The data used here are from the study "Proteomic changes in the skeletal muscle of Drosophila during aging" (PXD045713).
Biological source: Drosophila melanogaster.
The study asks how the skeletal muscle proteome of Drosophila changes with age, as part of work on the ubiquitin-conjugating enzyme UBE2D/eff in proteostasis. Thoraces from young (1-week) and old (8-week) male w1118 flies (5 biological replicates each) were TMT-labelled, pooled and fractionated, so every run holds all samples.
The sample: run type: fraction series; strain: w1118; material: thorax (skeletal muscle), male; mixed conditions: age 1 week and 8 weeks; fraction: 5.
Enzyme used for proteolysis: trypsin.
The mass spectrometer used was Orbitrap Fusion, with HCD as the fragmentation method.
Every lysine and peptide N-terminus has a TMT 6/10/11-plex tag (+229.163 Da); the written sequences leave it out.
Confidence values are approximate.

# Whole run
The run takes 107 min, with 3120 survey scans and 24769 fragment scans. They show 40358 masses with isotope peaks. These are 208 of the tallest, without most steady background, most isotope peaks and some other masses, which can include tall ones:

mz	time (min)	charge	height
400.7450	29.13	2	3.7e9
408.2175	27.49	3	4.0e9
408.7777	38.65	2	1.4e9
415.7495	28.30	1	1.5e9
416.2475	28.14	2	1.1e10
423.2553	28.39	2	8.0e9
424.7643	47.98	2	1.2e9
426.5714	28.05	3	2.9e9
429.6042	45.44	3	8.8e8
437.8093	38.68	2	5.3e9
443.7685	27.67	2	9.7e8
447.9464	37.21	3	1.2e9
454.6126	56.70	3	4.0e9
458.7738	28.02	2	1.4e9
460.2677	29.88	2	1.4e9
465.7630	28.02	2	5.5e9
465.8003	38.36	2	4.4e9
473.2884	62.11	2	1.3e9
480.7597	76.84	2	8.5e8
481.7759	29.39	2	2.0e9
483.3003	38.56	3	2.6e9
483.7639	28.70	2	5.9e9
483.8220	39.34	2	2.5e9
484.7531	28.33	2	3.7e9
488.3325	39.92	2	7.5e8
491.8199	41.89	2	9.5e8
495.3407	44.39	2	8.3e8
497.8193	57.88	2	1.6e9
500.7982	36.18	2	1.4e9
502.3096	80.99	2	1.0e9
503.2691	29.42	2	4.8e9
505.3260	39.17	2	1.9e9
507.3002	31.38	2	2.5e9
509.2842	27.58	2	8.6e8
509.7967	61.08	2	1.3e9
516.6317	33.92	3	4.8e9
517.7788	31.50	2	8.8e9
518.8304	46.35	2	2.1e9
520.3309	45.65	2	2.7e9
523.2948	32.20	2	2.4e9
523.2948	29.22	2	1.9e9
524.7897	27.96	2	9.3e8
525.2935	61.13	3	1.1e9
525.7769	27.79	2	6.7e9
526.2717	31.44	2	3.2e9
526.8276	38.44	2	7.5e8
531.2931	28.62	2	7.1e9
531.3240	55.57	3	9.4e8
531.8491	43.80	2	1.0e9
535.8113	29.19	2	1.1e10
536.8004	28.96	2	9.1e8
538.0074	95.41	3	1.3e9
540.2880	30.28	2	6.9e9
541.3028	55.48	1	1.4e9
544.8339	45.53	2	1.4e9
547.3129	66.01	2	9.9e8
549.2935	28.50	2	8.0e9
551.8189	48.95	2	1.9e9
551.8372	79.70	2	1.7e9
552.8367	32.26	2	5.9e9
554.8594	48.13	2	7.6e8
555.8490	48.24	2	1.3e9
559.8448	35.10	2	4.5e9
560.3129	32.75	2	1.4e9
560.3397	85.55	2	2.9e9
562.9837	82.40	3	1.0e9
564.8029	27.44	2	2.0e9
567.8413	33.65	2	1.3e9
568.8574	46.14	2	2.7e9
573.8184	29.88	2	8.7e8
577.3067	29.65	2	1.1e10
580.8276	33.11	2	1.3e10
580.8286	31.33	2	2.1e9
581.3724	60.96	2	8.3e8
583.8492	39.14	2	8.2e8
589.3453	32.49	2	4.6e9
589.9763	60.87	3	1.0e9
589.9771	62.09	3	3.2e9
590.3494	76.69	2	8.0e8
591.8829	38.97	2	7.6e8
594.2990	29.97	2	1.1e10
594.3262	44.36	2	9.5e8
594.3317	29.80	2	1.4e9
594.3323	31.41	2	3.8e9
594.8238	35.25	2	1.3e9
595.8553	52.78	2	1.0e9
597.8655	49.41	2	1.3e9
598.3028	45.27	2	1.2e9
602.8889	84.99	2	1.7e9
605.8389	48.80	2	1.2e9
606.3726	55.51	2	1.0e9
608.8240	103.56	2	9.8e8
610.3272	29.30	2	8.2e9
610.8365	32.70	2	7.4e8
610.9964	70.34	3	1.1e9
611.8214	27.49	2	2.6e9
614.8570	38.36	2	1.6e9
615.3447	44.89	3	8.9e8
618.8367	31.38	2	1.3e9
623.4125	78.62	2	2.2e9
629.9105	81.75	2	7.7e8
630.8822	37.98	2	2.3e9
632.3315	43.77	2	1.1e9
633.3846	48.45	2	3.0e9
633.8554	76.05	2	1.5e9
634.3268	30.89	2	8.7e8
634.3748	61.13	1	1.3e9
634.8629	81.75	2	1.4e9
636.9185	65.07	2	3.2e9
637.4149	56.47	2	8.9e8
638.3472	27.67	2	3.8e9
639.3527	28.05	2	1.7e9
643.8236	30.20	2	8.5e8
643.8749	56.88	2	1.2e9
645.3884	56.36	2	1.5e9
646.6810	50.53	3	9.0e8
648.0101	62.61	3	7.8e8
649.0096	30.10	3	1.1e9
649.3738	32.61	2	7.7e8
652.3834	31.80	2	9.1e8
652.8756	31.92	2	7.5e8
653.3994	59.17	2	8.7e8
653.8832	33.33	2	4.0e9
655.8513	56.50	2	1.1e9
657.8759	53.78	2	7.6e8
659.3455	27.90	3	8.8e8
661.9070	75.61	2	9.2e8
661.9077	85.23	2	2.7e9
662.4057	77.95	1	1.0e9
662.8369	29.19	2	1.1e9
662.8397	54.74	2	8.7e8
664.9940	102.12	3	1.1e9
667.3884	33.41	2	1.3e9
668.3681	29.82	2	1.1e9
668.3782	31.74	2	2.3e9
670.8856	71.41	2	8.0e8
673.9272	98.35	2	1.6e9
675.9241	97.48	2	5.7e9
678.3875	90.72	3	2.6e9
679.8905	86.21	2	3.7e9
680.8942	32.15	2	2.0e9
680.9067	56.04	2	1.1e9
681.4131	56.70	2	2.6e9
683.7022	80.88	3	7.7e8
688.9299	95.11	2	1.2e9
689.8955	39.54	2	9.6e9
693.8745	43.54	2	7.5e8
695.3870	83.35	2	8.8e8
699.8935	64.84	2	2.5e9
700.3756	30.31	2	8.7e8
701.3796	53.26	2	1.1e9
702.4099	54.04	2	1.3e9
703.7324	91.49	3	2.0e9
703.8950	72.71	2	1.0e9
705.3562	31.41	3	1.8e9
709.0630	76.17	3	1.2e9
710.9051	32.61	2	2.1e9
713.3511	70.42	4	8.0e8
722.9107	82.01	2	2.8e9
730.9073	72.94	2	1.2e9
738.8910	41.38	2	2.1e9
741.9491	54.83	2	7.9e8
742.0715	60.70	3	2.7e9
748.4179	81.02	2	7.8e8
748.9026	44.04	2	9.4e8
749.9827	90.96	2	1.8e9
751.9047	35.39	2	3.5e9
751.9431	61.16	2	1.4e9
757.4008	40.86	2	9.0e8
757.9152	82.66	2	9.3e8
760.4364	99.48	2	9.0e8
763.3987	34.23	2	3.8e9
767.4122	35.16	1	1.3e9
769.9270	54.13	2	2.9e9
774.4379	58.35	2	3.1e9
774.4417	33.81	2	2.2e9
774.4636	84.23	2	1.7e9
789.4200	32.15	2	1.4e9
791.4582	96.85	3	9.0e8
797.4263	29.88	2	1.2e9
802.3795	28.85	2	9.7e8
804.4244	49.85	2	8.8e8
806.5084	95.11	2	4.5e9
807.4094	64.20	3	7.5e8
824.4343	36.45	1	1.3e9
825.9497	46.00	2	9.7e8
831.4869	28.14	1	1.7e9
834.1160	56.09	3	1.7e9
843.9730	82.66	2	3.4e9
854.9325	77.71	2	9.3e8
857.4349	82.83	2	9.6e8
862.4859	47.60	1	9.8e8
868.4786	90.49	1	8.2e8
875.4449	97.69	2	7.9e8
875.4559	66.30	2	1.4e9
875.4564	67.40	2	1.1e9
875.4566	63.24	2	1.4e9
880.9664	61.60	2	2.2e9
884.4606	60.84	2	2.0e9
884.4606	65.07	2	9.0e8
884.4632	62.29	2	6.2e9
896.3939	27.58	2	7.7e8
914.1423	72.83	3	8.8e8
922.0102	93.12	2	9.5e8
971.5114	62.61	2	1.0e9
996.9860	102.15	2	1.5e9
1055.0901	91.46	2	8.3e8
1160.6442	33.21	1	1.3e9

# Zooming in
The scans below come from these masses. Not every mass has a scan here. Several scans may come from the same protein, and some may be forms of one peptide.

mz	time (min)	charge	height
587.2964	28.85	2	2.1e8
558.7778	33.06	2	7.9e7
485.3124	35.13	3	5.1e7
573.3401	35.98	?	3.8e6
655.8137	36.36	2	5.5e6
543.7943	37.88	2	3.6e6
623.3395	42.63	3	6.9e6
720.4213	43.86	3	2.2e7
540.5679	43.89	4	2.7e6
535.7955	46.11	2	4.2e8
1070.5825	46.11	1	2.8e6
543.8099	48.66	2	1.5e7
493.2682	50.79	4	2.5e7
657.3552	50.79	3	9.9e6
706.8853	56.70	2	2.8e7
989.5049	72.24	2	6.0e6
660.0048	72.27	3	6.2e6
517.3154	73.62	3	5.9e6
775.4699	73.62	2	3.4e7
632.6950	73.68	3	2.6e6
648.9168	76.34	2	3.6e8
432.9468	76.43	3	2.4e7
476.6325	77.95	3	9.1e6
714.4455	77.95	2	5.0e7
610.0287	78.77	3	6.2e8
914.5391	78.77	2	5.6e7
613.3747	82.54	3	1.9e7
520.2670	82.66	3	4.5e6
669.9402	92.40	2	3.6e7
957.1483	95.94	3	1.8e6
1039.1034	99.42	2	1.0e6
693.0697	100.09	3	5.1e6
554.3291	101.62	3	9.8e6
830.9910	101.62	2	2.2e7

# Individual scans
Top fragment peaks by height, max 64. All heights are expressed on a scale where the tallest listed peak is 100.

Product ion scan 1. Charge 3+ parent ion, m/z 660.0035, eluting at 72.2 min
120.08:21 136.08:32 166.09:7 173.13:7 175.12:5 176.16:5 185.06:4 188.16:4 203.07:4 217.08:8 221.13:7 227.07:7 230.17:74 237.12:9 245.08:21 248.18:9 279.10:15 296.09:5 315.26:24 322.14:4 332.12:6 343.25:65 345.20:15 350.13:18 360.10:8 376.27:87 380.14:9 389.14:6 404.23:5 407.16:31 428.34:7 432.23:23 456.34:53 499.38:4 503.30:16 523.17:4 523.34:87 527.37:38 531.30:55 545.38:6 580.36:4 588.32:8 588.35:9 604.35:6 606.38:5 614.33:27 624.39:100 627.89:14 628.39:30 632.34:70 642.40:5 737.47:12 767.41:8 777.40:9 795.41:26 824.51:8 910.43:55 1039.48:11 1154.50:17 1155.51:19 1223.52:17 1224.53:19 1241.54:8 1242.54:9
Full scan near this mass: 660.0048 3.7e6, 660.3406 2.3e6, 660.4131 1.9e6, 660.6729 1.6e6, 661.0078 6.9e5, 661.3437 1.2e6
Annotation: 120.08 -> F immonium; 136.08 -> Y immonium; 185.06 -> internal DS-H2O; 203.07 -> internal DS; 217.08 -> internal DE-CO; 227.07 -> internal DE-H2O; 230.17 -> cleaved tag; 245.08 -> internal DE; 279.10 -> internal YD; 345.20 -> b1; 360.10 -> internal DED; 376.27 -> y1; 380.14 -> internal TYD; 404.23 -> a2; 432.23 -> b2; 503.30 -> a3; 523.17 -> internal YDED; 523.34 -> y2; 531.30 -> b3; 604.35 -> a4; 606.38 -> y3-H2O; 614.33 -> b4-H2O; 624.39 -> y3; 632.34 -> b4; 737.47 -> y4; 767.41 -> a5; 777.40 -> b5-H2O; 795.41 -> b5; 824.51 -> y5; 910.43 -> b6; 1039.48 -> b7; 1154.50 -> b8; 1155.51 -> b8 isotope; 1223.52 -> b9-H2O; 1224.53 -> b9-H2O isotope; 1241.54 -> b9; 1242.54 -> b9 isotope
Proposed sequence: DSVTYDEDSLTFK
Reliability: 0.99
Other contenders: none found

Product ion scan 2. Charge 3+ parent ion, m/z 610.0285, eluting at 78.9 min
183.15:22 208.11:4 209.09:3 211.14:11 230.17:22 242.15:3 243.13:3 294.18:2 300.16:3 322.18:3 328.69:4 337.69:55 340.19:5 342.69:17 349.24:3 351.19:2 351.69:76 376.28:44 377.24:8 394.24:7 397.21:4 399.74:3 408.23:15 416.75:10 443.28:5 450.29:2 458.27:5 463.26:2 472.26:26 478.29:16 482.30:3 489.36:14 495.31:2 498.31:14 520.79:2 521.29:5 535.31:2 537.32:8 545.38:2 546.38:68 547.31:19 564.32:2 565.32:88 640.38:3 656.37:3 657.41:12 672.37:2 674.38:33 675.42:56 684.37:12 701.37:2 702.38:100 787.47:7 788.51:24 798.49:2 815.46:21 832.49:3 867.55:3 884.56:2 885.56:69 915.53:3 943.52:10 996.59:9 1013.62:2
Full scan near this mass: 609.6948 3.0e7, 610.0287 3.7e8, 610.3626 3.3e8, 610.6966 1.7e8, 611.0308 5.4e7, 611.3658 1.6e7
Annotation: 183.15 -> internal PL-CO; 211.14 -> internal PL; 230.17 -> cleaved tag; 242.15 -> internal IQ; 243.13 -> internal LE; 300.16 -> internal LEG; 322.18 -> internal PLE-H2O; 340.19 -> internal PLE; 342.69 -> b4-H2O++; 349.24 -> a1; 351.69 -> b4++; 376.28 -> y1; 377.24 -> b1; 397.21 -> internal PLEG; 408.23 -> b5++; 443.28 -> y6++; 450.29 -> a2; 463.26 -> b6-H2O++; 472.26 -> b6++; 478.29 -> b2; 489.36 -> y2; 498.31 -> y7-H2O++; 520.79 -> b7++; 537.32 -> a3; 546.38 -> y3; 547.31 -> b3-H2O; 565.32 -> b3; 657.41 -> y4-H2O; 674.38 -> a4; 675.42 -> y4; 684.37 -> b4-H2O; 702.38 -> b4; 787.47 -> a5; 788.51 -> y5; 815.46 -> b5; 867.55 -> y6-H2O; 885.56 -> y6; 915.53 -> a6; 943.52 -> b6; 996.59 -> y7-NH3; 1013.62 -> y7
Proposed sequence: FTSHIQPLEGLK
Reliability: 0.99
Other contenders: none found

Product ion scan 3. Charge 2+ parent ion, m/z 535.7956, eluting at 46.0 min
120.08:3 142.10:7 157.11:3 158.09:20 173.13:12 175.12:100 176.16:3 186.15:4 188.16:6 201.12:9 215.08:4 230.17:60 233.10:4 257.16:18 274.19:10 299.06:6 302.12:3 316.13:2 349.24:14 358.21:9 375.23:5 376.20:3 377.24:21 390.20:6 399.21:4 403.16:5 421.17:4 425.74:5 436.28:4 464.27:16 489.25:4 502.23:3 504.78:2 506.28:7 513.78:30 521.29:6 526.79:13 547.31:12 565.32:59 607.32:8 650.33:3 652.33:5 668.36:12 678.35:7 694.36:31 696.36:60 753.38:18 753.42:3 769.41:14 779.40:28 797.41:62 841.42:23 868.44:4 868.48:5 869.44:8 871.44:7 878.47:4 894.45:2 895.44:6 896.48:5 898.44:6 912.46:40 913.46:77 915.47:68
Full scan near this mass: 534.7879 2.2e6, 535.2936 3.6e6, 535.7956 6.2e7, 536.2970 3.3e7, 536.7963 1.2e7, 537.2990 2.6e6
Annotation: 120.08 -> F immonium; 157.11 -> y1-H2O; 158.09 -> y1-NH3; 173.13 -> internal TV-CO; 175.12 -> y1; 201.12 -> internal TV; 215.08 -> internal TM-H2O; 230.17 -> cleaved tag; 233.10 -> internal TM; 257.16 -> y2-NH3; 274.19 -> y2; 349.24 -> a1; 358.21 -> y3-NH3; 375.23 -> y3; 377.24 -> b1; 421.17 -> internal STMT; 436.28 -> a2; 464.27 -> b2; 489.25 -> y4-NH3; 506.28 -> y4; 526.79 -> precursor-H2O++; 547.31 -> b3-H2O; 565.32 -> b3; 607.32 -> y5; 668.36 -> a4; 678.35 -> b4-H2O; 694.36 -> y6; 696.36 -> b4; 769.41 -> a5; 779.40 -> b5-H2O; 797.41 -> b5; 868.48 -> a6; 878.47 -> b6-H2O; 896.48 -> b6
Proposed sequence: FSTMTVR
Reliability: 0.99
Other contenders: none found

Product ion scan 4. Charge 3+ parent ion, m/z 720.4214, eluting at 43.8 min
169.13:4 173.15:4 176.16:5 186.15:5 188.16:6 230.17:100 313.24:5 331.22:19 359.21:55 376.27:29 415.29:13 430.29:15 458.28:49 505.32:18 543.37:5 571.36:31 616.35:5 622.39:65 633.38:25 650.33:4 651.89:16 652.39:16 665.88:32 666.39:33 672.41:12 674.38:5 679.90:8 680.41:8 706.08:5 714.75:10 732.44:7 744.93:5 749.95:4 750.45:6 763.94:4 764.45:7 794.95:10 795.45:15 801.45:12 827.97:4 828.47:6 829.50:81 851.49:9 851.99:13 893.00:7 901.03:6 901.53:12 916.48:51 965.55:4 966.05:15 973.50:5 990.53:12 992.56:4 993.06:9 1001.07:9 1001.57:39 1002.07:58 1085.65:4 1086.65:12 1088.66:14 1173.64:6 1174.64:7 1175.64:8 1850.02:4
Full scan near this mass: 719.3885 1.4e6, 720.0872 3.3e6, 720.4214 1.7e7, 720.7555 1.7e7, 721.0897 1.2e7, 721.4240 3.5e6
Annotation: 230.17 -> cleaved tag; 331.22 -> a1; 359.21 -> b1; 376.27 -> y1; 415.29 -> internal GK; 430.29 -> a2; 458.28 -> b2; 505.32 -> y2; 543.37 -> a3; 571.36 -> b3; 616.35 -> y3-NH3; 622.39 -> y7++; 633.38 -> y3; 665.88 -> b8++; 666.39 -> b8++ isotope; 672.41 -> b4; 679.90 -> y8++; 680.41 -> y8++ isotope; 714.75 -> precursor-NH3+++; 732.44 -> y4; 763.94 -> b10++; 764.45 -> b10++ isotope; 794.95 -> y10++; 795.45 -> y10++ isotope; 801.45 -> b5; 827.97 -> b11++; 828.47 -> b11++ isotope; 829.50 -> y5; 851.49 -> y11++; 851.99 -> y11++ isotope; 901.03 -> y12++; 901.53 -> y12++ isotope; 916.48 -> b6; 973.50 -> b7
Proposed sequence: EVITEDGKPVQEK
Reliability: 0.99
Other contenders: none found

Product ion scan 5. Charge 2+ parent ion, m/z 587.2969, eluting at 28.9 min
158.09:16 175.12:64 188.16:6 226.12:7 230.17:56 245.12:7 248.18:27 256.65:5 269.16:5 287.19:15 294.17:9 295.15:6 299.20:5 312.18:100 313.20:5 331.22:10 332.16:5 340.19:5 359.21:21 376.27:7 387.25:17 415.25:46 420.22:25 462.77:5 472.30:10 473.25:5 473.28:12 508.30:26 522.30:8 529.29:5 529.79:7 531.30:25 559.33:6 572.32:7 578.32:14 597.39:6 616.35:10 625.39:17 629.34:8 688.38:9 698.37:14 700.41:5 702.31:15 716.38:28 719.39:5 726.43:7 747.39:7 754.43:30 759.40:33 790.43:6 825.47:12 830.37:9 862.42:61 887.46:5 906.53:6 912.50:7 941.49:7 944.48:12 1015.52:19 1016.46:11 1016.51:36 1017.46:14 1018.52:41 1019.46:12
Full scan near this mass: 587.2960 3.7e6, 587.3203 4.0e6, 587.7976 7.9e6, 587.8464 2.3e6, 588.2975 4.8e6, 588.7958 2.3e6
Annotation: 158.09 -> y1-NH3; 175.12 -> y1; 230.17 -> cleaved tag; 294.17 -> y2-H2O; 295.15 -> y2-NH3; 312.18 -> y2; 331.22 -> a1; 359.21 -> b1; 472.30 -> b2; 559.33 -> b3; 616.35 -> b4; 719.39 -> a5; 747.39 -> b5; 862.42 -> b6
Proposed sequence: ELSGMDHR
Reliability: 0.99
Other contenders: none found

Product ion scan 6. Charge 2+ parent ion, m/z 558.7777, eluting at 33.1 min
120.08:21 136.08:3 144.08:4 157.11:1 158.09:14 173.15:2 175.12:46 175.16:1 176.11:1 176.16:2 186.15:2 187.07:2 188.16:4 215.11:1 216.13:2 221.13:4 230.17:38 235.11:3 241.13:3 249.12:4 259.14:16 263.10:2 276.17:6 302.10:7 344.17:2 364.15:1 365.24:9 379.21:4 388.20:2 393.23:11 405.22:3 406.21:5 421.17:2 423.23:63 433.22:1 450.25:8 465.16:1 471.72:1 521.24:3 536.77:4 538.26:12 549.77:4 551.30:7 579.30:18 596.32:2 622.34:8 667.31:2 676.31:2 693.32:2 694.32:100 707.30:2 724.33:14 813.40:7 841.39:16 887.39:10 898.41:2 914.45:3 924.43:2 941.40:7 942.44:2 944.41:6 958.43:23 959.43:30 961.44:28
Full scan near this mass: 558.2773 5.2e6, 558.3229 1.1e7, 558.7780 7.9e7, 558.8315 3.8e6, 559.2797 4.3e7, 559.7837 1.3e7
Annotation: 120.08 -> F immonium; 136.08 -> Y immonium; 157.11 -> y1-H2O; 158.09 -> y1-NH3; 175.12 -> y1; 187.07 -> internal GE; 221.13 -> internal FT-CO; 230.17 -> cleaved tag; 235.11 -> internal DF-CO; 249.12 -> internal FT; 259.14 -> y2-NH3; 263.10 -> internal DF; 276.17 -> y2; 302.10 -> internal GED; 364.15 -> internal DFT; 365.24 -> a1; 393.23 -> b1; 405.22 -> y3-H2O; 406.21 -> y3-NH3; 423.23 -> y3; 450.25 -> b2; 521.24 -> y4-NH3; 538.26 -> y4; 549.77 -> precursor-H2O++; 551.30 -> a3; 579.30 -> b3; 667.31 -> y5; 676.31 -> b4-H2O; 694.32 -> b4; 707.30 -> y6-NH3; 724.33 -> y6; 813.40 -> a5; 841.39 -> b5; 914.45 -> a6; 924.43 -> b6-H2O; 942.44 -> b6
Proposed sequence: YGEDFTR
Reliability: 0.99
Other contenders: none found

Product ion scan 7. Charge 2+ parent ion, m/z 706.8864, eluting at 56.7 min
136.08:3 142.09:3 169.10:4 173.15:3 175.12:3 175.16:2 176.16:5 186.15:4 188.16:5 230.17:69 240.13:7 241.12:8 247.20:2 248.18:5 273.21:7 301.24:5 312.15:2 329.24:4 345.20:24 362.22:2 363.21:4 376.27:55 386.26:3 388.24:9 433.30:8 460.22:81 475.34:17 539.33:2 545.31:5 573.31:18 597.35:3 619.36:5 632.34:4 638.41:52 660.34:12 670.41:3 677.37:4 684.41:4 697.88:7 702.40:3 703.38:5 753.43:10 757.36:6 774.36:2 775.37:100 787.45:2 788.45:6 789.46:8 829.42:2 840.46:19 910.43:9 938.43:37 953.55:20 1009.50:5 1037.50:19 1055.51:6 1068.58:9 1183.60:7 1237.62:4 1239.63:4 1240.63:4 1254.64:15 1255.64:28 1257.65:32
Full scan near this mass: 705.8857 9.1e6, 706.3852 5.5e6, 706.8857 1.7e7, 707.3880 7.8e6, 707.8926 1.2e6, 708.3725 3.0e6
Annotation: 136.08 -> Y immonium; 230.17 -> cleaved tag; 345.20 -> b1; 376.27 -> y1; 460.22 -> b2; 475.34 -> y2; 545.31 -> a3; 573.31 -> b3; 632.34 -> a4; 638.41 -> y3; 660.34 -> b4; 697.88 -> precursor-H2O++; 753.43 -> y4; 757.36 -> b5-H2O; 775.37 -> b5; 840.46 -> y5; 910.43 -> a6; 938.43 -> b6; 953.55 -> y6; 1009.50 -> a7; 1037.50 -> b7; 1068.58 -> y7
Proposed sequence: DDLSDYVK
Reliability: 0.99
Other contenders: none found

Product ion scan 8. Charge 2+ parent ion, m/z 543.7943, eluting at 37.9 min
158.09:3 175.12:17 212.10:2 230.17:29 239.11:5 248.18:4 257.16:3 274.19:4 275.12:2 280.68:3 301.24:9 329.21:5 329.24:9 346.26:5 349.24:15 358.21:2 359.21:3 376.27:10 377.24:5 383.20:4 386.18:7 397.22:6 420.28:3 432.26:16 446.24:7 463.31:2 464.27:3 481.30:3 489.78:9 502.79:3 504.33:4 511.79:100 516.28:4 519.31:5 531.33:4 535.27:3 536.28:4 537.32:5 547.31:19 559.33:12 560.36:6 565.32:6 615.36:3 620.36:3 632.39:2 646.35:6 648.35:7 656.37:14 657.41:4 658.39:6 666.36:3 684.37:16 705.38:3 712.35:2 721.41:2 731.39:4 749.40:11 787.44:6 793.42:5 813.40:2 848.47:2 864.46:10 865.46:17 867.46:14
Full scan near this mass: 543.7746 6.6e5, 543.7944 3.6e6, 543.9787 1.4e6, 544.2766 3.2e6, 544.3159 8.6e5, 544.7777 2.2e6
Against scan 3, this peptide measures about 16.00 Da heavier. Recurring here: scan 3's b1, b2, b3, y1 and y2. Moved by the same mass: scan 3's b4 to 712.35, b5 to 813.40.
Annotation: 158.09 -> y1-NH3; 175.12 -> y1; 230.17 -> cleaved tag; 257.16 -> y2-NH3; 274.19 -> y2; 349.24 -> a1; 358.21 -> y3-NH3; 377.24 -> b1; 464.27 -> b2; 511.79 -> precursor-CH4SO++; 537.32 -> a3; 547.31 -> b3-H2O; 565.32 -> b3; 646.35 -> y6-CH4SO; 648.35 -> b4-CH4SO; 712.35 -> b4; 749.40 -> b5-CH4SO; 813.40 -> b5; 848.47 -> b6-CH4SO
Proposed sequence: FSTM[Oxidation]TVR
Reliability: 0.99
Other contenders: none found
Likely co-fragmented peptide: ESIVEPNQQK/3 at m/z 543.98, with 376.27 -> y1; 446.24 -> b2; 504.33 -> y2; 559.33 -> b3; 632.39 -> y3; 658.39 -> b4; 787.44 -> b5

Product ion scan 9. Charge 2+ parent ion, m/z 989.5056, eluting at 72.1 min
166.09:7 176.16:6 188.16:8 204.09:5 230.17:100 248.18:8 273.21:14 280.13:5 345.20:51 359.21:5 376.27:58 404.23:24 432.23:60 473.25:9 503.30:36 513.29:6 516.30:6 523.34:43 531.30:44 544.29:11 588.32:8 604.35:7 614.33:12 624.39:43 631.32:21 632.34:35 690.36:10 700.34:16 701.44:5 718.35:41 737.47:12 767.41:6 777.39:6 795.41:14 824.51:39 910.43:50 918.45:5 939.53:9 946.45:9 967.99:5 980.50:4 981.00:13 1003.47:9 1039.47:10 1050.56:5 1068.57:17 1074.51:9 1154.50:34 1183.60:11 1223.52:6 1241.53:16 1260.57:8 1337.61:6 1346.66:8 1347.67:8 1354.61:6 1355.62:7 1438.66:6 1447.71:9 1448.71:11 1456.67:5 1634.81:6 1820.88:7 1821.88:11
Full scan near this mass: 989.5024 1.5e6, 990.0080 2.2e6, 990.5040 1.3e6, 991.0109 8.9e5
Same neutral mass as scan 1, at another charge and at about the same time. Shared peaks include that scan's b7, b8, b9, y1, y2, y3, y4 and y5.
Annotation: 230.17 -> cleaved tag; 345.20 -> b1; 376.27 -> y1; 404.23 -> a2; 432.23 -> b2; 503.30 -> a3; 513.29 -> b3-H2O; 523.34 -> y2; 531.30 -> b3; 604.35 -> a4; 614.33 -> b4-H2O; 624.39 -> y3; 632.34 -> b4; 737.47 -> y4; 767.41 -> a5; 777.39 -> b5-H2O; 795.41 -> b5; 824.51 -> y5; 910.43 -> b6; 939.53 -> y6; 980.50 -> precursor-H2O++; 1039.47 -> b7; 1050.56 -> y7-H2O; 1068.57 -> y7; 1154.50 -> b8; 1183.60 -> y8; 1223.52 -> b9-H2O; 1241.53 -> b9; 1346.66 -> y9; 1347.67 -> y9 isotope; 1354.61 -> b10; 1355.62 -> b10 isotope; 1447.71 -> y10; 1448.71 -> y10 isotope
Proposed sequence: DSVTYDEDSLTFK
Reliability: 0.99
Other contenders: none found

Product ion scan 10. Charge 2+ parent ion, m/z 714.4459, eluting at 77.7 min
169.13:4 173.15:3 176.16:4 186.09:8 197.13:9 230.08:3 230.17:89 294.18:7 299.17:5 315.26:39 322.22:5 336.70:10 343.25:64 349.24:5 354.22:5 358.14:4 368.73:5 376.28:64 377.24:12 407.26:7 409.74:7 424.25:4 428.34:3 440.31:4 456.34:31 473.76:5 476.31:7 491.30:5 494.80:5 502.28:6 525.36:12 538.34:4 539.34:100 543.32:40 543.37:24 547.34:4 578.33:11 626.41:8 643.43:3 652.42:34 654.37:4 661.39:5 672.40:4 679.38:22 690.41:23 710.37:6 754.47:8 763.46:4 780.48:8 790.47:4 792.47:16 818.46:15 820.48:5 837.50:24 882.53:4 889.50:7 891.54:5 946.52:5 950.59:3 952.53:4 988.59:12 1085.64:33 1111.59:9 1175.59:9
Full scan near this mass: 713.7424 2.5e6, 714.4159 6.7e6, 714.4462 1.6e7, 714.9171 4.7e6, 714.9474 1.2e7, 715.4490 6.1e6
Annotation: 230.17 -> cleaved tag; 294.18 -> internal PPV; 315.26 -> a1; 343.25 -> b1; 376.28 -> y1; 407.26 -> internal PPVI; 440.31 -> b2; 491.30 -> y2; 494.80 -> y7++; 543.32 -> y8++; 578.33 -> y3; 679.38 -> y4; 792.47 -> y5; 891.54 -> y6; 988.59 -> y7; 1085.64 -> y8
Proposed sequence: LPPVITSDK
Reliability: 0.99
Other contenders: none found

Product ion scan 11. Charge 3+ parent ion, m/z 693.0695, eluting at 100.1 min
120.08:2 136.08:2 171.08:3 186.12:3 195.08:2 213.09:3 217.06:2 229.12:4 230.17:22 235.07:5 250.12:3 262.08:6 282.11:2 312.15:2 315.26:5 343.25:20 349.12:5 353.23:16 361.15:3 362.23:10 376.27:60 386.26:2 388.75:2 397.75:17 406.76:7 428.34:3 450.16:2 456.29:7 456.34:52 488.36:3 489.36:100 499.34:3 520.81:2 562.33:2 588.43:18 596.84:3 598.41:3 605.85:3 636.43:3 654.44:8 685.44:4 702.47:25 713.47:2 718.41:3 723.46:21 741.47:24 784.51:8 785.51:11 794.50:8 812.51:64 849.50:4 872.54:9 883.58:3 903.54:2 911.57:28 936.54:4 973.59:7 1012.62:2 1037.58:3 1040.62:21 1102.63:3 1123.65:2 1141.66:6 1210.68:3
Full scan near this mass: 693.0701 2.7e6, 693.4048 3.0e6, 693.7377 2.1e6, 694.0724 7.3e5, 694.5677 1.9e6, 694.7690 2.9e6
Annotation: 217.06 -> internal SM[Oxidation]-H2O; 229.12 -> internal VE; 230.17 -> cleaved tag; 235.07 -> internal SM[Oxidation]; 262.08 -> internal M[Oxidation]N; 315.26 -> a1; 343.25 -> b1; 349.12 -> internal SM[Oxidation]N; 361.15 -> internal M[Oxidation]NV; 376.27 -> y1; 428.34 -> a2; 450.16 -> internal TSM[Oxidation]N; 456.34 -> b2; 489.36 -> y2; 588.43 -> y3; 636.43 -> b4-H2O; 654.44 -> b4; 685.44 -> y4-NH3; 702.47 -> y4; 713.47 -> a5; 723.46 -> b5-H2O; 741.47 -> b5; 784.51 -> a6; 785.51 -> y5-CH4SO; 794.50 -> b6-H2O; 812.51 -> b6; 849.50 -> y5; 872.54 -> y6-CH4SO; 883.58 -> a7; 911.57 -> b7; 936.54 -> y6; 973.59 -> y7-CH4SO; 1012.62 -> a8; 1037.58 -> y7; 1040.62 -> b8; 1102.63 -> y8-CH4SO; 1123.65 -> b9-H2O; 1141.66 -> b9; 1210.68 -> b10-H2O
Proposed sequence: IIPTSAVETSM[Oxidation]NVIK
Reliability: 0.99
Other contenders: none found

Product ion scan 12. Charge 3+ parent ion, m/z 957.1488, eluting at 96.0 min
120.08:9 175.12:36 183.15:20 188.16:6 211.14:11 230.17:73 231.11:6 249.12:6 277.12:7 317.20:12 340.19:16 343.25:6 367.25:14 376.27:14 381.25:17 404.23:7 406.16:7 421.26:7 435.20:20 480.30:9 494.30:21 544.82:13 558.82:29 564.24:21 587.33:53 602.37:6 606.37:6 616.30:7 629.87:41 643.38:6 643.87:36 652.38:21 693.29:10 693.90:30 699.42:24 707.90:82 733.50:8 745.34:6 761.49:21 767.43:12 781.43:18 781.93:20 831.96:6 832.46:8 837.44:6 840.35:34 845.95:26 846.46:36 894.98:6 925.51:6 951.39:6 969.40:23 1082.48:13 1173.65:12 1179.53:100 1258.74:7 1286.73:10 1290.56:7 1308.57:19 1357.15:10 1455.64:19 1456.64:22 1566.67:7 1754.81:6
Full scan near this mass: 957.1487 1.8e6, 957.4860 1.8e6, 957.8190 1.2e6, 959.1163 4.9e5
Annotation: 120.08 -> F immonium; 175.12 -> y1; 183.15 -> internal PI-CO; 211.14 -> internal PI; 230.17 -> cleaved tag; 249.12 -> internal FE-CO; 277.12 -> internal FE; 317.20 -> b1; 340.19 -> internal EPI; 381.25 -> b3++; 404.23 -> b2; 406.16 -> internal EFE; 421.26 -> b4-NH3++; 435.20 -> y3; 494.30 -> b5++; 558.82 -> b6++; 564.24 -> y4; 587.33 -> b7++; 616.30 -> internal PIEFE; 643.87 -> b8++; 693.29 -> y5; 707.90 -> b9++; 733.50 -> a3; 745.34 -> internal PIEFEE; 761.49 -> b3; 781.43 -> b10++; 781.93 -> b10++ isotope; 837.44 -> b11-NH3++; 840.35 -> y6; 845.95 -> b11++; 846.46 -> b11++ isotope; 951.39 -> y7-H2O; 969.40 -> y7; 1082.48 -> y8; 1173.65 -> b7; 1179.53 -> y9; 1258.74 -> a8; 1286.73 -> b8; 1290.56 -> y10-H2O; 1308.57 -> y10; 1455.64 -> y11; 1456.64 -> y11 isotope; 1566.67 -> y12-NH3
Proposed sequence: SSKPEEGLQFEPIEFEEMER
Reliability: 0.99
Other contenders: none found

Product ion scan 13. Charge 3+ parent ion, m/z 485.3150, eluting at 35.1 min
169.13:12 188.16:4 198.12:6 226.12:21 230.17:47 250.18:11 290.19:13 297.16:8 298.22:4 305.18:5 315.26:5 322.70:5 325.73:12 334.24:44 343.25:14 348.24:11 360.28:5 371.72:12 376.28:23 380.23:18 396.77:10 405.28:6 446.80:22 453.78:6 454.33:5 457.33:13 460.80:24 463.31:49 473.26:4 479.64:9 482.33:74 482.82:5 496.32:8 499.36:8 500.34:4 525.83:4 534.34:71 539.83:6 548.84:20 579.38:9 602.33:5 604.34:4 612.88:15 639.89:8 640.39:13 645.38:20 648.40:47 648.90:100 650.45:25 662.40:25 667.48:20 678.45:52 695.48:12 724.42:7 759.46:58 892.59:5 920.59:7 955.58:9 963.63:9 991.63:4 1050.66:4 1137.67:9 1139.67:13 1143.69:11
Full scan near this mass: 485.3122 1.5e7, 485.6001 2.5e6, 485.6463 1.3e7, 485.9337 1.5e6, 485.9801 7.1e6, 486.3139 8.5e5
Annotation: 198.12 -> internal PQ-CO; 226.12 -> internal PQ; 230.17 -> cleaved tag; 250.18 -> b2++; 290.19 -> b3-NH3++; 297.16 -> internal PQA; 315.26 -> a1; 322.70 -> y4-H2O++; 343.25 -> b1; 348.24 -> b4++; 371.72 -> y5-NH3++; 376.28 -> y1; 380.23 -> y5++; 396.77 -> b5++; 460.80 -> b6++; 463.31 -> y2; 479.64 -> precursor-NH3+++; 482.33 -> b2-NH3; 496.32 -> b7++; 499.36 -> b2; 534.34 -> y3; 539.83 -> b8++; 579.38 -> b3-NH3; 645.38 -> y4-NH3; 662.40 -> y4; 667.48 -> a4; 678.45 -> b4-NH3; 695.48 -> b4; 759.46 -> y5; 892.59 -> a6; 920.59 -> b6; 955.58 -> y7; 963.63 -> a7; 991.63 -> b7
Proposed sequence: LRPVPQASK
Reliability: 0.90
Other contenders: none found

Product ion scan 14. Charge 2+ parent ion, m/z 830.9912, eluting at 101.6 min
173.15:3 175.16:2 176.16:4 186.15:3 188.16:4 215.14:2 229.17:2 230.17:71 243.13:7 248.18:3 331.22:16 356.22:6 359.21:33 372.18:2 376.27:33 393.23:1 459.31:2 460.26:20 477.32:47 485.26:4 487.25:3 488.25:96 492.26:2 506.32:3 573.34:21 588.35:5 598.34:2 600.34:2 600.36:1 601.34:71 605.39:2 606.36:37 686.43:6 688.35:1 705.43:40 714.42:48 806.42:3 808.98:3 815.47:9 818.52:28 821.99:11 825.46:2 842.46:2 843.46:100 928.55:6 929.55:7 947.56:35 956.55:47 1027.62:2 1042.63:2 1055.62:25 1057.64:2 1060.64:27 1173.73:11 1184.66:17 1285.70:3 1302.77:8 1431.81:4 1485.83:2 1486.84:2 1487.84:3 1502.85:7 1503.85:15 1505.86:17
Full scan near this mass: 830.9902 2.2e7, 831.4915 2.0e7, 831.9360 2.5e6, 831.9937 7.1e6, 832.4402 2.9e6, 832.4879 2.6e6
Annotation: 215.14 -> internal EI-CO; 230.17 -> cleaved tag; 243.13 -> internal EI; 331.22 -> a1; 356.22 -> internal EII; 359.21 -> b1; 376.27 -> y1; 459.31 -> y2-H2O; 460.26 -> a2; 477.32 -> y2; 485.26 -> internal EIIE; 488.25 -> b2; 573.34 -> a3; 588.35 -> y3-H2O; 601.34 -> b3; 606.36 -> y3; 686.43 -> a4; 705.43 -> y4; 714.42 -> b4; 815.47 -> a5; 818.52 -> y5; 821.99 -> precursor-H2O++; 825.46 -> b5-H2O; 843.46 -> b5; 928.55 -> a6; 929.55 -> y6-H2O; 947.56 -> y6; 956.55 -> b6; 1027.62 -> a7; 1042.63 -> y7-H2O; 1055.62 -> b7; 1060.64 -> y7; 1173.73 -> y8; 1184.66 -> b8; 1285.70 -> b9; 1302.77 -> y9
Proposed sequence: EEIIEIVETK
Reliability: 0.99
Other contenders: none found

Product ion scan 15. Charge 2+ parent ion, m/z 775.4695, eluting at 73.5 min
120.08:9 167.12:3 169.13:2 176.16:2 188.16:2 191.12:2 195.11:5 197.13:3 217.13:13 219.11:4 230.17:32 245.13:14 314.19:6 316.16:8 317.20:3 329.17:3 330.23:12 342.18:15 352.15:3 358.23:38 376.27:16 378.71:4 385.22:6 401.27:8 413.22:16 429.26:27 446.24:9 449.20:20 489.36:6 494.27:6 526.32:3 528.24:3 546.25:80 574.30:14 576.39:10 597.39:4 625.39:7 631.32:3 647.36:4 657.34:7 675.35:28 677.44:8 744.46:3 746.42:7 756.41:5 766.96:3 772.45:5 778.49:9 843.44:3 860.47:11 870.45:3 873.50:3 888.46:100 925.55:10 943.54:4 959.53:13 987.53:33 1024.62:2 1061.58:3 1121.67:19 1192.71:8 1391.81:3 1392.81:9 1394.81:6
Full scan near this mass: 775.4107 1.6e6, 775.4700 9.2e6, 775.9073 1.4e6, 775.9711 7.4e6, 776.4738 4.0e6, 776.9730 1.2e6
Annotation: 120.08 -> F immonium; 230.17 -> cleaved tag; 330.23 -> a1; 358.23 -> b1; 376.27 -> y1; 401.27 -> a2; 429.26 -> b2; 489.36 -> y2; 526.32 -> b3; 576.39 -> y3; 597.39 -> a4; 625.39 -> b4; 677.44 -> y4; 744.46 -> a5; 766.96 -> precursor-NH3++; 772.45 -> b5; 778.49 -> y5; 873.50 -> b6; 925.55 -> y6; 1024.62 -> y7; 1061.58 -> b8; 1121.67 -> y8; 1192.71 -> y9
Proposed sequence: QAPVFTTSLK
Reliability: 0.99
Other contenders: none found

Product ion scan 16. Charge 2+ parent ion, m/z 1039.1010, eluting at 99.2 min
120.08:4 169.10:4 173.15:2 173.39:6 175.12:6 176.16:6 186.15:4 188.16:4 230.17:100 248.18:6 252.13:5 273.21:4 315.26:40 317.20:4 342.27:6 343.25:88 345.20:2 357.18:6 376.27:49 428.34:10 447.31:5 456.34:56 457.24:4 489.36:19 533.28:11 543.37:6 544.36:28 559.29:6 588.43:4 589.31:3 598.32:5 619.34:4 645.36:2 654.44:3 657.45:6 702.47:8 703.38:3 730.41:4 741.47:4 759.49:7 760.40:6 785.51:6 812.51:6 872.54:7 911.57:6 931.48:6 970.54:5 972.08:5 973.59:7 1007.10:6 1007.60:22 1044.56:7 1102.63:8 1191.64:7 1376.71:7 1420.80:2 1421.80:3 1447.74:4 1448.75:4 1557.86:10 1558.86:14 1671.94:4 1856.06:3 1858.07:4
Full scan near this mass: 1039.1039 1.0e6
Same neutral mass as scan 11, in a different charge state. Recurring here: scan 11's b4, b5, b6, b7, y1, y2, y3 and y4.
Annotation: 230.17 -> cleaved tag; 315.26 -> a1; 343.25 -> b1; 357.18 -> internal PTSA; 376.27 -> y1; 428.34 -> a2; 456.34 -> b2; 489.36 -> y2; 588.43 -> y3; 654.44 -> b4; 702.47 -> y4; 703.38 -> y11-H2O++; 741.47 -> b5; 785.51 -> y5-CH4SO; 812.51 -> b6; 872.54 -> y6-CH4SO; 911.57 -> b7; 973.59 -> y7-CH4SO; 1007.10 -> precursor-CH4SO++; 1102.63 -> y8-CH4SO; 1557.86 -> y13-CH4SO; 1558.86 -> y13-CH4SO isotope
Proposed sequence: IIPTSAVETSM[Oxidation]NVIK
Reliability: 0.99
Other contenders: none found

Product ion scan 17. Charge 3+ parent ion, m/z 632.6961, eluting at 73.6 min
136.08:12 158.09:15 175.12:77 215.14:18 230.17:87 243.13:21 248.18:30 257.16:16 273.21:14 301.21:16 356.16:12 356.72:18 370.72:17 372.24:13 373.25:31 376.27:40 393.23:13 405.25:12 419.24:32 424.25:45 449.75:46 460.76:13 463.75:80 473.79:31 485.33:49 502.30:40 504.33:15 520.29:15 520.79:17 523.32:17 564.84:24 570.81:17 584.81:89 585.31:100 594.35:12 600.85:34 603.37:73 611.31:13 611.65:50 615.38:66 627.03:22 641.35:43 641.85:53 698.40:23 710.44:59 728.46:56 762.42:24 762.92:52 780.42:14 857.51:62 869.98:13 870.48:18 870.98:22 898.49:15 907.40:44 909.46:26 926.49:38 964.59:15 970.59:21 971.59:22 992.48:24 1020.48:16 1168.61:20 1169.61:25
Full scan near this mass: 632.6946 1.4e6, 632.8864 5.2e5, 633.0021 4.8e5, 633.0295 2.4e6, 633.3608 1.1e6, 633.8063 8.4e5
Annotation: 158.09 -> y1-NH3; 175.12 -> y1; 230.17 -> cleaved tag; 257.16 -> y2-NH3; 370.72 -> b5++; 373.25 -> y3; 463.75 -> b7++; 502.30 -> y4; 520.29 -> b8++; 520.79 -> b8++ isotope; 584.81 -> b9++; 585.31 -> b9++ isotope; 594.35 -> b4-NH3; 615.38 -> y5; 641.35 -> b10++; 641.85 -> b10++ isotope; 728.46 -> y6; 762.42 -> b12++; 780.42 -> b6-NH3; 857.51 -> y7; 898.49 -> a7; 909.46 -> b7-NH3; 926.49 -> b7; 970.59 -> y8; 971.59 -> y8 isotope; 1168.61 -> b9; 1169.61 -> b9 isotope
Proposed sequence: RPAGEGEIEIIEVVR
Reliability: 0.99
Other contenders: none found

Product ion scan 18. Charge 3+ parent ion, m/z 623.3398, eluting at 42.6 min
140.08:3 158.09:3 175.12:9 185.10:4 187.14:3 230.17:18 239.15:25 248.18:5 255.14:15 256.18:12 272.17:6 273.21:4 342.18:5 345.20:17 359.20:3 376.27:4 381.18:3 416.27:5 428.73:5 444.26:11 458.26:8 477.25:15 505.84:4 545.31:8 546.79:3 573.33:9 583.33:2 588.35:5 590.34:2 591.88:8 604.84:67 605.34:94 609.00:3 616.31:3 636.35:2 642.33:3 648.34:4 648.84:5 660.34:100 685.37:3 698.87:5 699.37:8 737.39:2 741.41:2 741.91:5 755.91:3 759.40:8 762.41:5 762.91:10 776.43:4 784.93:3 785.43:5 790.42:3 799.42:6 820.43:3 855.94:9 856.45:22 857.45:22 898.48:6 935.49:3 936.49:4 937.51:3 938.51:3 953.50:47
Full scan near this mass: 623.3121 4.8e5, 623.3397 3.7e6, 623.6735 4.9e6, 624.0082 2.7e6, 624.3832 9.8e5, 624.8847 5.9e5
Annotation: 158.09 -> y1-NH3; 175.12 -> y1; 230.17 -> cleaved tag; 255.14 -> y2-NH3; 256.18 -> internal VR; 272.17 -> y2; 342.18 -> y3-NH3; 345.20 -> b1; 359.20 -> y3; 381.18 -> internal PPGE; 416.27 -> a2; 428.73 -> y8++; 444.26 -> b2; 458.26 -> b6++; 477.25 -> y9++; 545.31 -> b3; 546.79 -> b8-NH3++; 573.33 -> y5; 604.84 -> y11++; 605.34 -> y11++ isotope; 642.33 -> b4-H2O; 648.34 -> b10++; 648.84 -> b10++ isotope; 660.34 -> b4; 698.87 -> b11++; 699.37 -> b11++ isotope; 759.40 -> b5; 762.41 -> y14++; 856.45 -> y8; 857.45 -> y8 isotope; 898.48 -> b6-NH3; 935.49 -> y9-H2O; 953.50 -> y9
Proposed sequence: DVTDVRPPGETISPR
Reliability: 0.99
Other contenders: none found

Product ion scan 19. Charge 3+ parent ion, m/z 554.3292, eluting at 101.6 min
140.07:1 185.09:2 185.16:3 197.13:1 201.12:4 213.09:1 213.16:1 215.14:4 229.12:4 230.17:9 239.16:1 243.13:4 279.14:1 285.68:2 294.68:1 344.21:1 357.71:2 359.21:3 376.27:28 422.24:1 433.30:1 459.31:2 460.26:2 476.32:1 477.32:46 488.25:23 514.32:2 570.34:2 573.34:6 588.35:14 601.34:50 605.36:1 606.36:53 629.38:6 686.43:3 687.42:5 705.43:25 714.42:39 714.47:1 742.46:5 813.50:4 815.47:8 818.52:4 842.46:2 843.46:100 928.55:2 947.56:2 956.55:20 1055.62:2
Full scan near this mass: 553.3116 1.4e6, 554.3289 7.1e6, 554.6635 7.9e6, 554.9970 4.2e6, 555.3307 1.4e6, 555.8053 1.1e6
Same neutral mass as scan 14, at another charge and at about the same time. Recurring here: scan 14's b6, b7, y1, y2, y3, y4, y5 and y6.
Annotation: 185.16 -> internal IV-CO; 201.12 -> internal VE-CO; 213.16 -> internal IV; 215.14 -> internal EI-CO; 229.12 -> internal VE; 230.17 -> cleaved tag; 239.16 -> y2++; 243.13 -> internal EI; 294.68 -> y3-H2O++; 344.21 -> y4-H2O++; 359.21 -> b1; 376.27 -> y1; 459.31 -> y2-H2O; 460.26 -> a2; 477.32 -> y2; 488.25 -> b2; 573.34 -> a3; 588.35 -> y3-H2O; 601.34 -> b3; 606.36 -> y3; 686.43 -> a4; 687.42 -> y4-H2O; 705.43 -> y4; 714.42 -> b4; 815.47 -> a5; 818.52 -> y5; 843.46 -> b5; 928.55 -> a6; 947.56 -> y6; 956.55 -> b6; 1055.62 -> b7
Proposed sequence: EEIIEIVETK
Reliability: 0.99
Other contenders: none found

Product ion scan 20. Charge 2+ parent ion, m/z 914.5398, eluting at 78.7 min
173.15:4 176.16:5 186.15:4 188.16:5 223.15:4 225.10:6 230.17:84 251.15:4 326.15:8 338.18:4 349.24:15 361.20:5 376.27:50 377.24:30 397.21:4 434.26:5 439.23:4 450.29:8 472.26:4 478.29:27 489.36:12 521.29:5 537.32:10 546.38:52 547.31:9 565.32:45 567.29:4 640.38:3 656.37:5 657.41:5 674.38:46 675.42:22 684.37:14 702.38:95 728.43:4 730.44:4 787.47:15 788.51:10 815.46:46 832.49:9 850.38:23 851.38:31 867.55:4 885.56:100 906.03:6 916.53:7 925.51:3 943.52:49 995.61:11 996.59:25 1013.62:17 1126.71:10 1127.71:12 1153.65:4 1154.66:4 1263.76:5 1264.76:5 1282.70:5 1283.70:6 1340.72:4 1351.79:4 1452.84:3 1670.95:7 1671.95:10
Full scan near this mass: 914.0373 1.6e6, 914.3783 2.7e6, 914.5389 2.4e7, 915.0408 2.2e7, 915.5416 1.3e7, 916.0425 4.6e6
Same neutral mass as scan 2, in a different charge state and at about the same time. Shared peaks include that scan's b6++, y1, y2, y3, y4, y5, y6 and y7.
Annotation: 223.15 -> internal HI-CO; 225.10 -> internal SH; 230.17 -> cleaved tag; 251.15 -> internal HI; 326.15 -> internal TSH; 338.18 -> internal SHI; 349.24 -> a1; 376.27 -> y1; 377.24 -> b1; 397.21 -> internal PLEG; 439.23 -> internal TSHI; 450.29 -> a2; 472.26 -> b6++; 478.29 -> b2; 489.36 -> y2; 537.32 -> a3; 546.38 -> y3; 547.31 -> b3-H2O; 565.32 -> b3; 657.41 -> y4-H2O; 674.38 -> a4; 675.42 -> y4; 684.37 -> b4-H2O; 702.38 -> b4; 787.47 -> a5; 788.51 -> y5; 815.46 -> b5; 867.55 -> y6-H2O; 885.56 -> y6; 906.03 -> precursor-NH3++; 925.51 -> b6-H2O; 943.52 -> b6; 995.61 -> y7-H2O; 996.59 -> y7-NH3; 1013.62 -> y7; 1126.71 -> y8; 1127.71 -> y8 isotope; 1153.65 -> b8; 1154.66 -> b8 isotope; 1263.76 -> y9; 1264.76 -> y9 isotope; 1282.70 -> b9; 1283.70 -> b9 isotope
Proposed sequence: FTSHIQPLEGLK
Reliability: 0.99
Other contenders: none found

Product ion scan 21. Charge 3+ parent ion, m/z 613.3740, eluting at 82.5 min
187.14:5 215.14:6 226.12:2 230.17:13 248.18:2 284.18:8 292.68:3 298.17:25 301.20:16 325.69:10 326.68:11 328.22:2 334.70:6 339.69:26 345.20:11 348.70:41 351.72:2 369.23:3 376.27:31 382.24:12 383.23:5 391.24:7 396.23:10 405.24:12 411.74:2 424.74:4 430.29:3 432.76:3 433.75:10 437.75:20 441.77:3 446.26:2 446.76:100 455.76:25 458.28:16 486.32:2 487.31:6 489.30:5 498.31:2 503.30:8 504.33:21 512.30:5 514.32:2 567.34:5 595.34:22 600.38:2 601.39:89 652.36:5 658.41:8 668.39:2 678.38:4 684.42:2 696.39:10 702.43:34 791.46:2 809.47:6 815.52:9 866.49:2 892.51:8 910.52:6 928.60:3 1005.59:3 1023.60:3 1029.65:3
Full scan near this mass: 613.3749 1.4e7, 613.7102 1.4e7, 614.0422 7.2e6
Annotation: 187.14 -> internal TL-CO; 215.14 -> internal TL; 226.12 -> internal PQ; 230.17 -> cleaved tag; 292.68 -> y3-NH3++; 298.17 -> b3++; 301.20 -> y3++; 328.22 -> internal LTL; 339.69 -> b4-H2O++; 345.20 -> b1; 348.70 -> b4++; 351.72 -> y4++; 376.27 -> y1; 396.23 -> b5-H2O++; 405.24 -> b5++; 430.29 -> a2; 446.76 -> b6-H2O++; 455.76 -> b6++; 458.28 -> b2; 486.32 -> y2-H2O; 487.31 -> y2-NH3; 503.30 -> b7-H2O++; 504.33 -> y2; 512.30 -> b7++; 567.34 -> a3; 595.34 -> b3; 601.39 -> y3; 668.39 -> a4; 678.38 -> b4-H2O; 684.42 -> y4-H2O; 696.39 -> b4; 702.43 -> y4; 791.46 -> b5-H2O; 809.47 -> b5; 815.52 -> y5; 892.51 -> b6-H2O; 910.52 -> b6; 928.60 -> y6; 1005.59 -> b7-H2O; 1023.60 -> b7; 1029.65 -> y7
Proposed sequence: DLHTLTLITPQK
Reliability: 0.99
Other contenders: none found

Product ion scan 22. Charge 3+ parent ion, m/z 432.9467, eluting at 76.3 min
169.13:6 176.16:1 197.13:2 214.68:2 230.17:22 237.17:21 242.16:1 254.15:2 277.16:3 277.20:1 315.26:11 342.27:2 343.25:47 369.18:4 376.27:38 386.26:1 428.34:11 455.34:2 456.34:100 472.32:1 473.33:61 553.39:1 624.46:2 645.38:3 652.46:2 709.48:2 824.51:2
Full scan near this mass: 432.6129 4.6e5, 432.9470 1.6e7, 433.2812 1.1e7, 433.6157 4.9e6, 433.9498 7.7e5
Annotation: 169.13 -> internal PV-CO; 197.13 -> internal PV; 230.17 -> cleaved tag; 237.17 -> y2++; 254.15 -> internal PVG; 315.26 -> a1; 343.25 -> b1; 369.18 -> internal PVGD; 376.27 -> y1; 428.34 -> a2; 456.34 -> b2; 473.33 -> y2; 553.39 -> b3; 624.46 -> a4; 645.38 -> y4; 652.46 -> b4; 709.48 -> b5; 824.51 -> b6
Proposed sequence: LIPVGDPK
Reliability: 0.99
Other contenders: none found

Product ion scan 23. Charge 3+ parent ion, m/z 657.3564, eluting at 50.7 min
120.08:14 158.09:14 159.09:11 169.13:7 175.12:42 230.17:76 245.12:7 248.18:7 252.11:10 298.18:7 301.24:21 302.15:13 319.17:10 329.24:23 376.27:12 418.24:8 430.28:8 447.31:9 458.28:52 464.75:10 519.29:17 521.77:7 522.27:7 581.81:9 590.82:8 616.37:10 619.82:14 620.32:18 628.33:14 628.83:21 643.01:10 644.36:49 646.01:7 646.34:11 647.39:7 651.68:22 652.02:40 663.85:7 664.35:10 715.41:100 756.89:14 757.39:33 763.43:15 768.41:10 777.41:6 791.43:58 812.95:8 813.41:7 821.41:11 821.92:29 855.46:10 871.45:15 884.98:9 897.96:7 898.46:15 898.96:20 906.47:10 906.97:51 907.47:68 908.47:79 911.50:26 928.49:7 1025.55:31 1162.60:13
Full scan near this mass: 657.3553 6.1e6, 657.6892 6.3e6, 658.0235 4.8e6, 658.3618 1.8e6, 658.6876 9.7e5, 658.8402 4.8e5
Annotation: 120.08 -> F immonium; 158.09 -> y1-NH3; 159.09 -> W immonium; 175.12 -> y1; 230.17 -> cleaved tag; 245.12 -> y2-NH3; 252.11 -> internal HN; 298.18 -> internal PVT; 301.24 -> a1; 302.15 -> y3-NH3; 319.17 -> y3; 329.24 -> b1; 418.24 -> y4; 430.28 -> a2; 458.28 -> b2; 464.75 -> b5++; 519.29 -> y5; 521.77 -> b6++; 522.27 -> b6++ isotope; 581.81 -> y11-NH3++; 616.37 -> a3; 619.82 -> b8-NH3++; 620.32 -> b8-NH3++ isotope; 628.33 -> b8++; 628.83 -> b8++ isotope; 644.36 -> b3; 651.68 -> precursor-NH3+++; 652.02 -> precursor-NH3+++ isotope; 663.85 -> y12++; 664.35 -> y12++ isotope; 715.41 -> y7; 756.89 -> y13++; 763.43 -> a4; 791.43 -> b4; 821.41 -> y14++; 911.50 -> y9-NH3; 928.49 -> b5; 1025.55 -> y10-NH3; 1162.60 -> y11-NH3
Proposed sequence: VEWFHNGRPVTVGSR
Reliability: 0.99
Other contenders: none found

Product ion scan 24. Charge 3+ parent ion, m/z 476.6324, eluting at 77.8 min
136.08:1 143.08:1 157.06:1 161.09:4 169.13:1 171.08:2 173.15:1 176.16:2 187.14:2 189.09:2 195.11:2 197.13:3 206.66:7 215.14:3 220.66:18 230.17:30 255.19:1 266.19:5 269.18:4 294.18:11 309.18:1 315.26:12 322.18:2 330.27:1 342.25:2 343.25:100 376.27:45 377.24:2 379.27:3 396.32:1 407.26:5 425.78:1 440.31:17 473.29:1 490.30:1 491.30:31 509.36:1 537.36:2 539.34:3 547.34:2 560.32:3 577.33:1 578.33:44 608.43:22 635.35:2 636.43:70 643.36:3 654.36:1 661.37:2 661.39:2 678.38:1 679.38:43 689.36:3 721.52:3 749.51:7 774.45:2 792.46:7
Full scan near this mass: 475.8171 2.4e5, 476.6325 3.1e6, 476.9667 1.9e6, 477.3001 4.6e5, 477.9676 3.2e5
The same neutral mass as scan 10, at another charge and at about the same time. The peaks in common include scan 10's b1, b2, y1, y2, y3, y4 and y5.
Annotation: 161.09 -> internal TS-CO; 169.13 -> internal PV-CO; 171.08 -> internal TS-H2O; 187.14 -> internal IT-CO; 189.09 -> internal TS; 195.11 -> internal PP; 197.13 -> internal PV; 215.14 -> internal IT; 230.17 -> cleaved tag; 294.18 -> internal PPV; 315.26 -> a1; 343.25 -> b1; 376.27 -> y1; 407.26 -> internal PPVI; 440.31 -> b2; 473.29 -> y2-H2O; 491.30 -> y2; 509.36 -> a3; 537.36 -> b3; 560.32 -> y3-H2O; 578.33 -> y3; 608.43 -> a4; 636.43 -> b4; 661.37 -> y4-H2O; 679.38 -> y4; 721.52 -> a5; 749.51 -> b5; 774.45 -> y5-H2O; 792.46 -> y5
Proposed sequence: LPPVITSDK
Reliability: 0.99
Other contenders: none found

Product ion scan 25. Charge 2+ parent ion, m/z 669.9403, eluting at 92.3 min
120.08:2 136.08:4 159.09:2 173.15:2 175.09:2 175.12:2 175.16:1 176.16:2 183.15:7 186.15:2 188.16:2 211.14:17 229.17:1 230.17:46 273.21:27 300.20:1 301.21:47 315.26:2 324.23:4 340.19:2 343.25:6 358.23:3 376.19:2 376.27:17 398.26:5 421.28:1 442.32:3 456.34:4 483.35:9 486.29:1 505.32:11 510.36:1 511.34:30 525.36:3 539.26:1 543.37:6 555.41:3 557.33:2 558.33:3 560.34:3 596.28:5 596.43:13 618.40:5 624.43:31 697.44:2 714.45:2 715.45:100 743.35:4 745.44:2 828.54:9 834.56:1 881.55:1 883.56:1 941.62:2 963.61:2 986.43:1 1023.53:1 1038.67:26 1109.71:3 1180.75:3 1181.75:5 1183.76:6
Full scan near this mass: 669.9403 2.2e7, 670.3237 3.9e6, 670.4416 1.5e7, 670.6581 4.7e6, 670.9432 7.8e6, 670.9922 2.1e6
Annotation: 183.15 -> internal PL-CO; 211.14 -> internal PL; 230.17 -> cleaved tag; 273.21 -> a1; 301.21 -> b1; 324.23 -> internal PLI; 340.19 -> internal PLE; 358.23 -> y4++; 376.27 -> y1; 398.26 -> b2; 421.28 -> internal PLIP; 483.35 -> a3; 505.32 -> y2; 511.34 -> b3; 596.43 -> a4; 618.40 -> y3; 624.43 -> b4; 697.44 -> y4-H2O; 715.45 -> y4; 828.54 -> y5; 834.56 -> b6; 941.62 -> y6; 963.61 -> b7; 1038.67 -> y7
Proposed sequence: APLIPLEK
Reliability: 0.99
Other contenders: none found

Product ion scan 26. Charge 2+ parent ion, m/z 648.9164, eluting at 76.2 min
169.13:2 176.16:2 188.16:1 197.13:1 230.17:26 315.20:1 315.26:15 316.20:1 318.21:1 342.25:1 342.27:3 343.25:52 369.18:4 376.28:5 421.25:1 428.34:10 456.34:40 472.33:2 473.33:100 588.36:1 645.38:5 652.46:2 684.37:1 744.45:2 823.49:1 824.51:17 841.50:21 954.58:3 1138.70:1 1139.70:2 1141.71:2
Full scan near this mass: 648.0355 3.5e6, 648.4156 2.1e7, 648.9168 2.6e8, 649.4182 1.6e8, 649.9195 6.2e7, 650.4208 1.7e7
The same neutral mass as scan 22, in a different charge state and at about the same time. The peaks in common include that scan's b1, b2, b4, b6, y1, y2 and y4.
Annotation: 169.13 -> internal PV-CO; 197.13 -> internal PV; 230.17 -> cleaved tag; 315.26 -> a1; 343.25 -> b1; 369.18 -> internal PVGD; 376.28 -> y1; 421.25 -> y6++; 428.34 -> a2; 456.34 -> b2; 473.33 -> y2; 588.36 -> y3; 645.38 -> y4; 652.46 -> b4; 744.45 -> y5; 823.49 -> y6-H2O; 824.51 -> b6; 841.50 -> y6; 954.58 -> y7
Proposed sequence: LIPVGDPK
Reliability: 0.99
Other contenders: none found

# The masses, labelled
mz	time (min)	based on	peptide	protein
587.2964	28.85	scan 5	ELSGMDHR	sls
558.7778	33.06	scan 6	YGEDFTR	sls
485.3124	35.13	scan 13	LRPVPQASK	sls
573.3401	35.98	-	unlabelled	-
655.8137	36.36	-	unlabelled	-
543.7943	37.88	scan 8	FSTM[Oxidation]TVR	sls
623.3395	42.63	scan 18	DVTDVRPPGETISPR	sls
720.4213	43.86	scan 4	EVITEDGKPVQEK	sls
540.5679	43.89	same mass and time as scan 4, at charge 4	EVITEDGKPVQEK	sls
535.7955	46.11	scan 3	FSTMTVR	sls
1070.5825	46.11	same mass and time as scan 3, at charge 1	FSTMTVR	sls
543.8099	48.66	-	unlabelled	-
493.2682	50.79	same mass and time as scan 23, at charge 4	VEWFHNGRPVTVGSR	sls
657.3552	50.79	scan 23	VEWFHNGRPVTVGSR	sls
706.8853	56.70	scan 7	DDLSDYVK	sls
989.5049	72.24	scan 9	DSVTYDEDSLTFK	sls
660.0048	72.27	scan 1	DSVTYDEDSLTFK	sls
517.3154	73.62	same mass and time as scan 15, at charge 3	QAPVFTTSLK	sls
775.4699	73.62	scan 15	QAPVFTTSLK	sls
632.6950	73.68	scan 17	RPAGEGEIEIIEVVR	sls
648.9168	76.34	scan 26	LIPVGDPK	sls
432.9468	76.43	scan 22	LIPVGDPK	sls
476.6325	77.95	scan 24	LPPVITSDK	sls
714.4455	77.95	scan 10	LPPVITSDK	sls
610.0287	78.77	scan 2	FTSHIQPLEGLK	sls
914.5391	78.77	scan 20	FTSHIQPLEGLK	sls
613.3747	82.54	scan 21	DLHTLTLITPQK	sls
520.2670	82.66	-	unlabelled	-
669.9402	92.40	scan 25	APLIPLEK	sls
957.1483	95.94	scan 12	SSKPEEGLQFEPIEFEEMER	sls
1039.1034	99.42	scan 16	IIPTSAVETSM[Oxidation]NVIK	sls
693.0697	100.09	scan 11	IIPTSAVETSM[Oxidation]NVIK	sls
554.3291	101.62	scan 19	EEIIEIVETK	sls
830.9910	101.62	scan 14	EEIIEIVETK	sls

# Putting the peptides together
- Scans 1, 2, 3, 4, 5, 6, 7, 8, 9, 10, 11, 12, 13, 14, 15, 16, 17, 18, 19, 20, 21, 22, 23, 24, 25 and 26: 19 peptides of Titin (sls, Q9I7U4). These scans cover residues 477-483, 1192-1206, 1556-1565, 1714-1721, 3132-3143, 3211-3217, 7322-7336, 7884-7898, 8631-8638, 12107-12126, 13868-13877, 14328-14342, 14484-14496, 14567-14574, 15139-15147, 16368-16380, 16776-16787, 16956-16963 and 17276-17284 of its 18141 residues.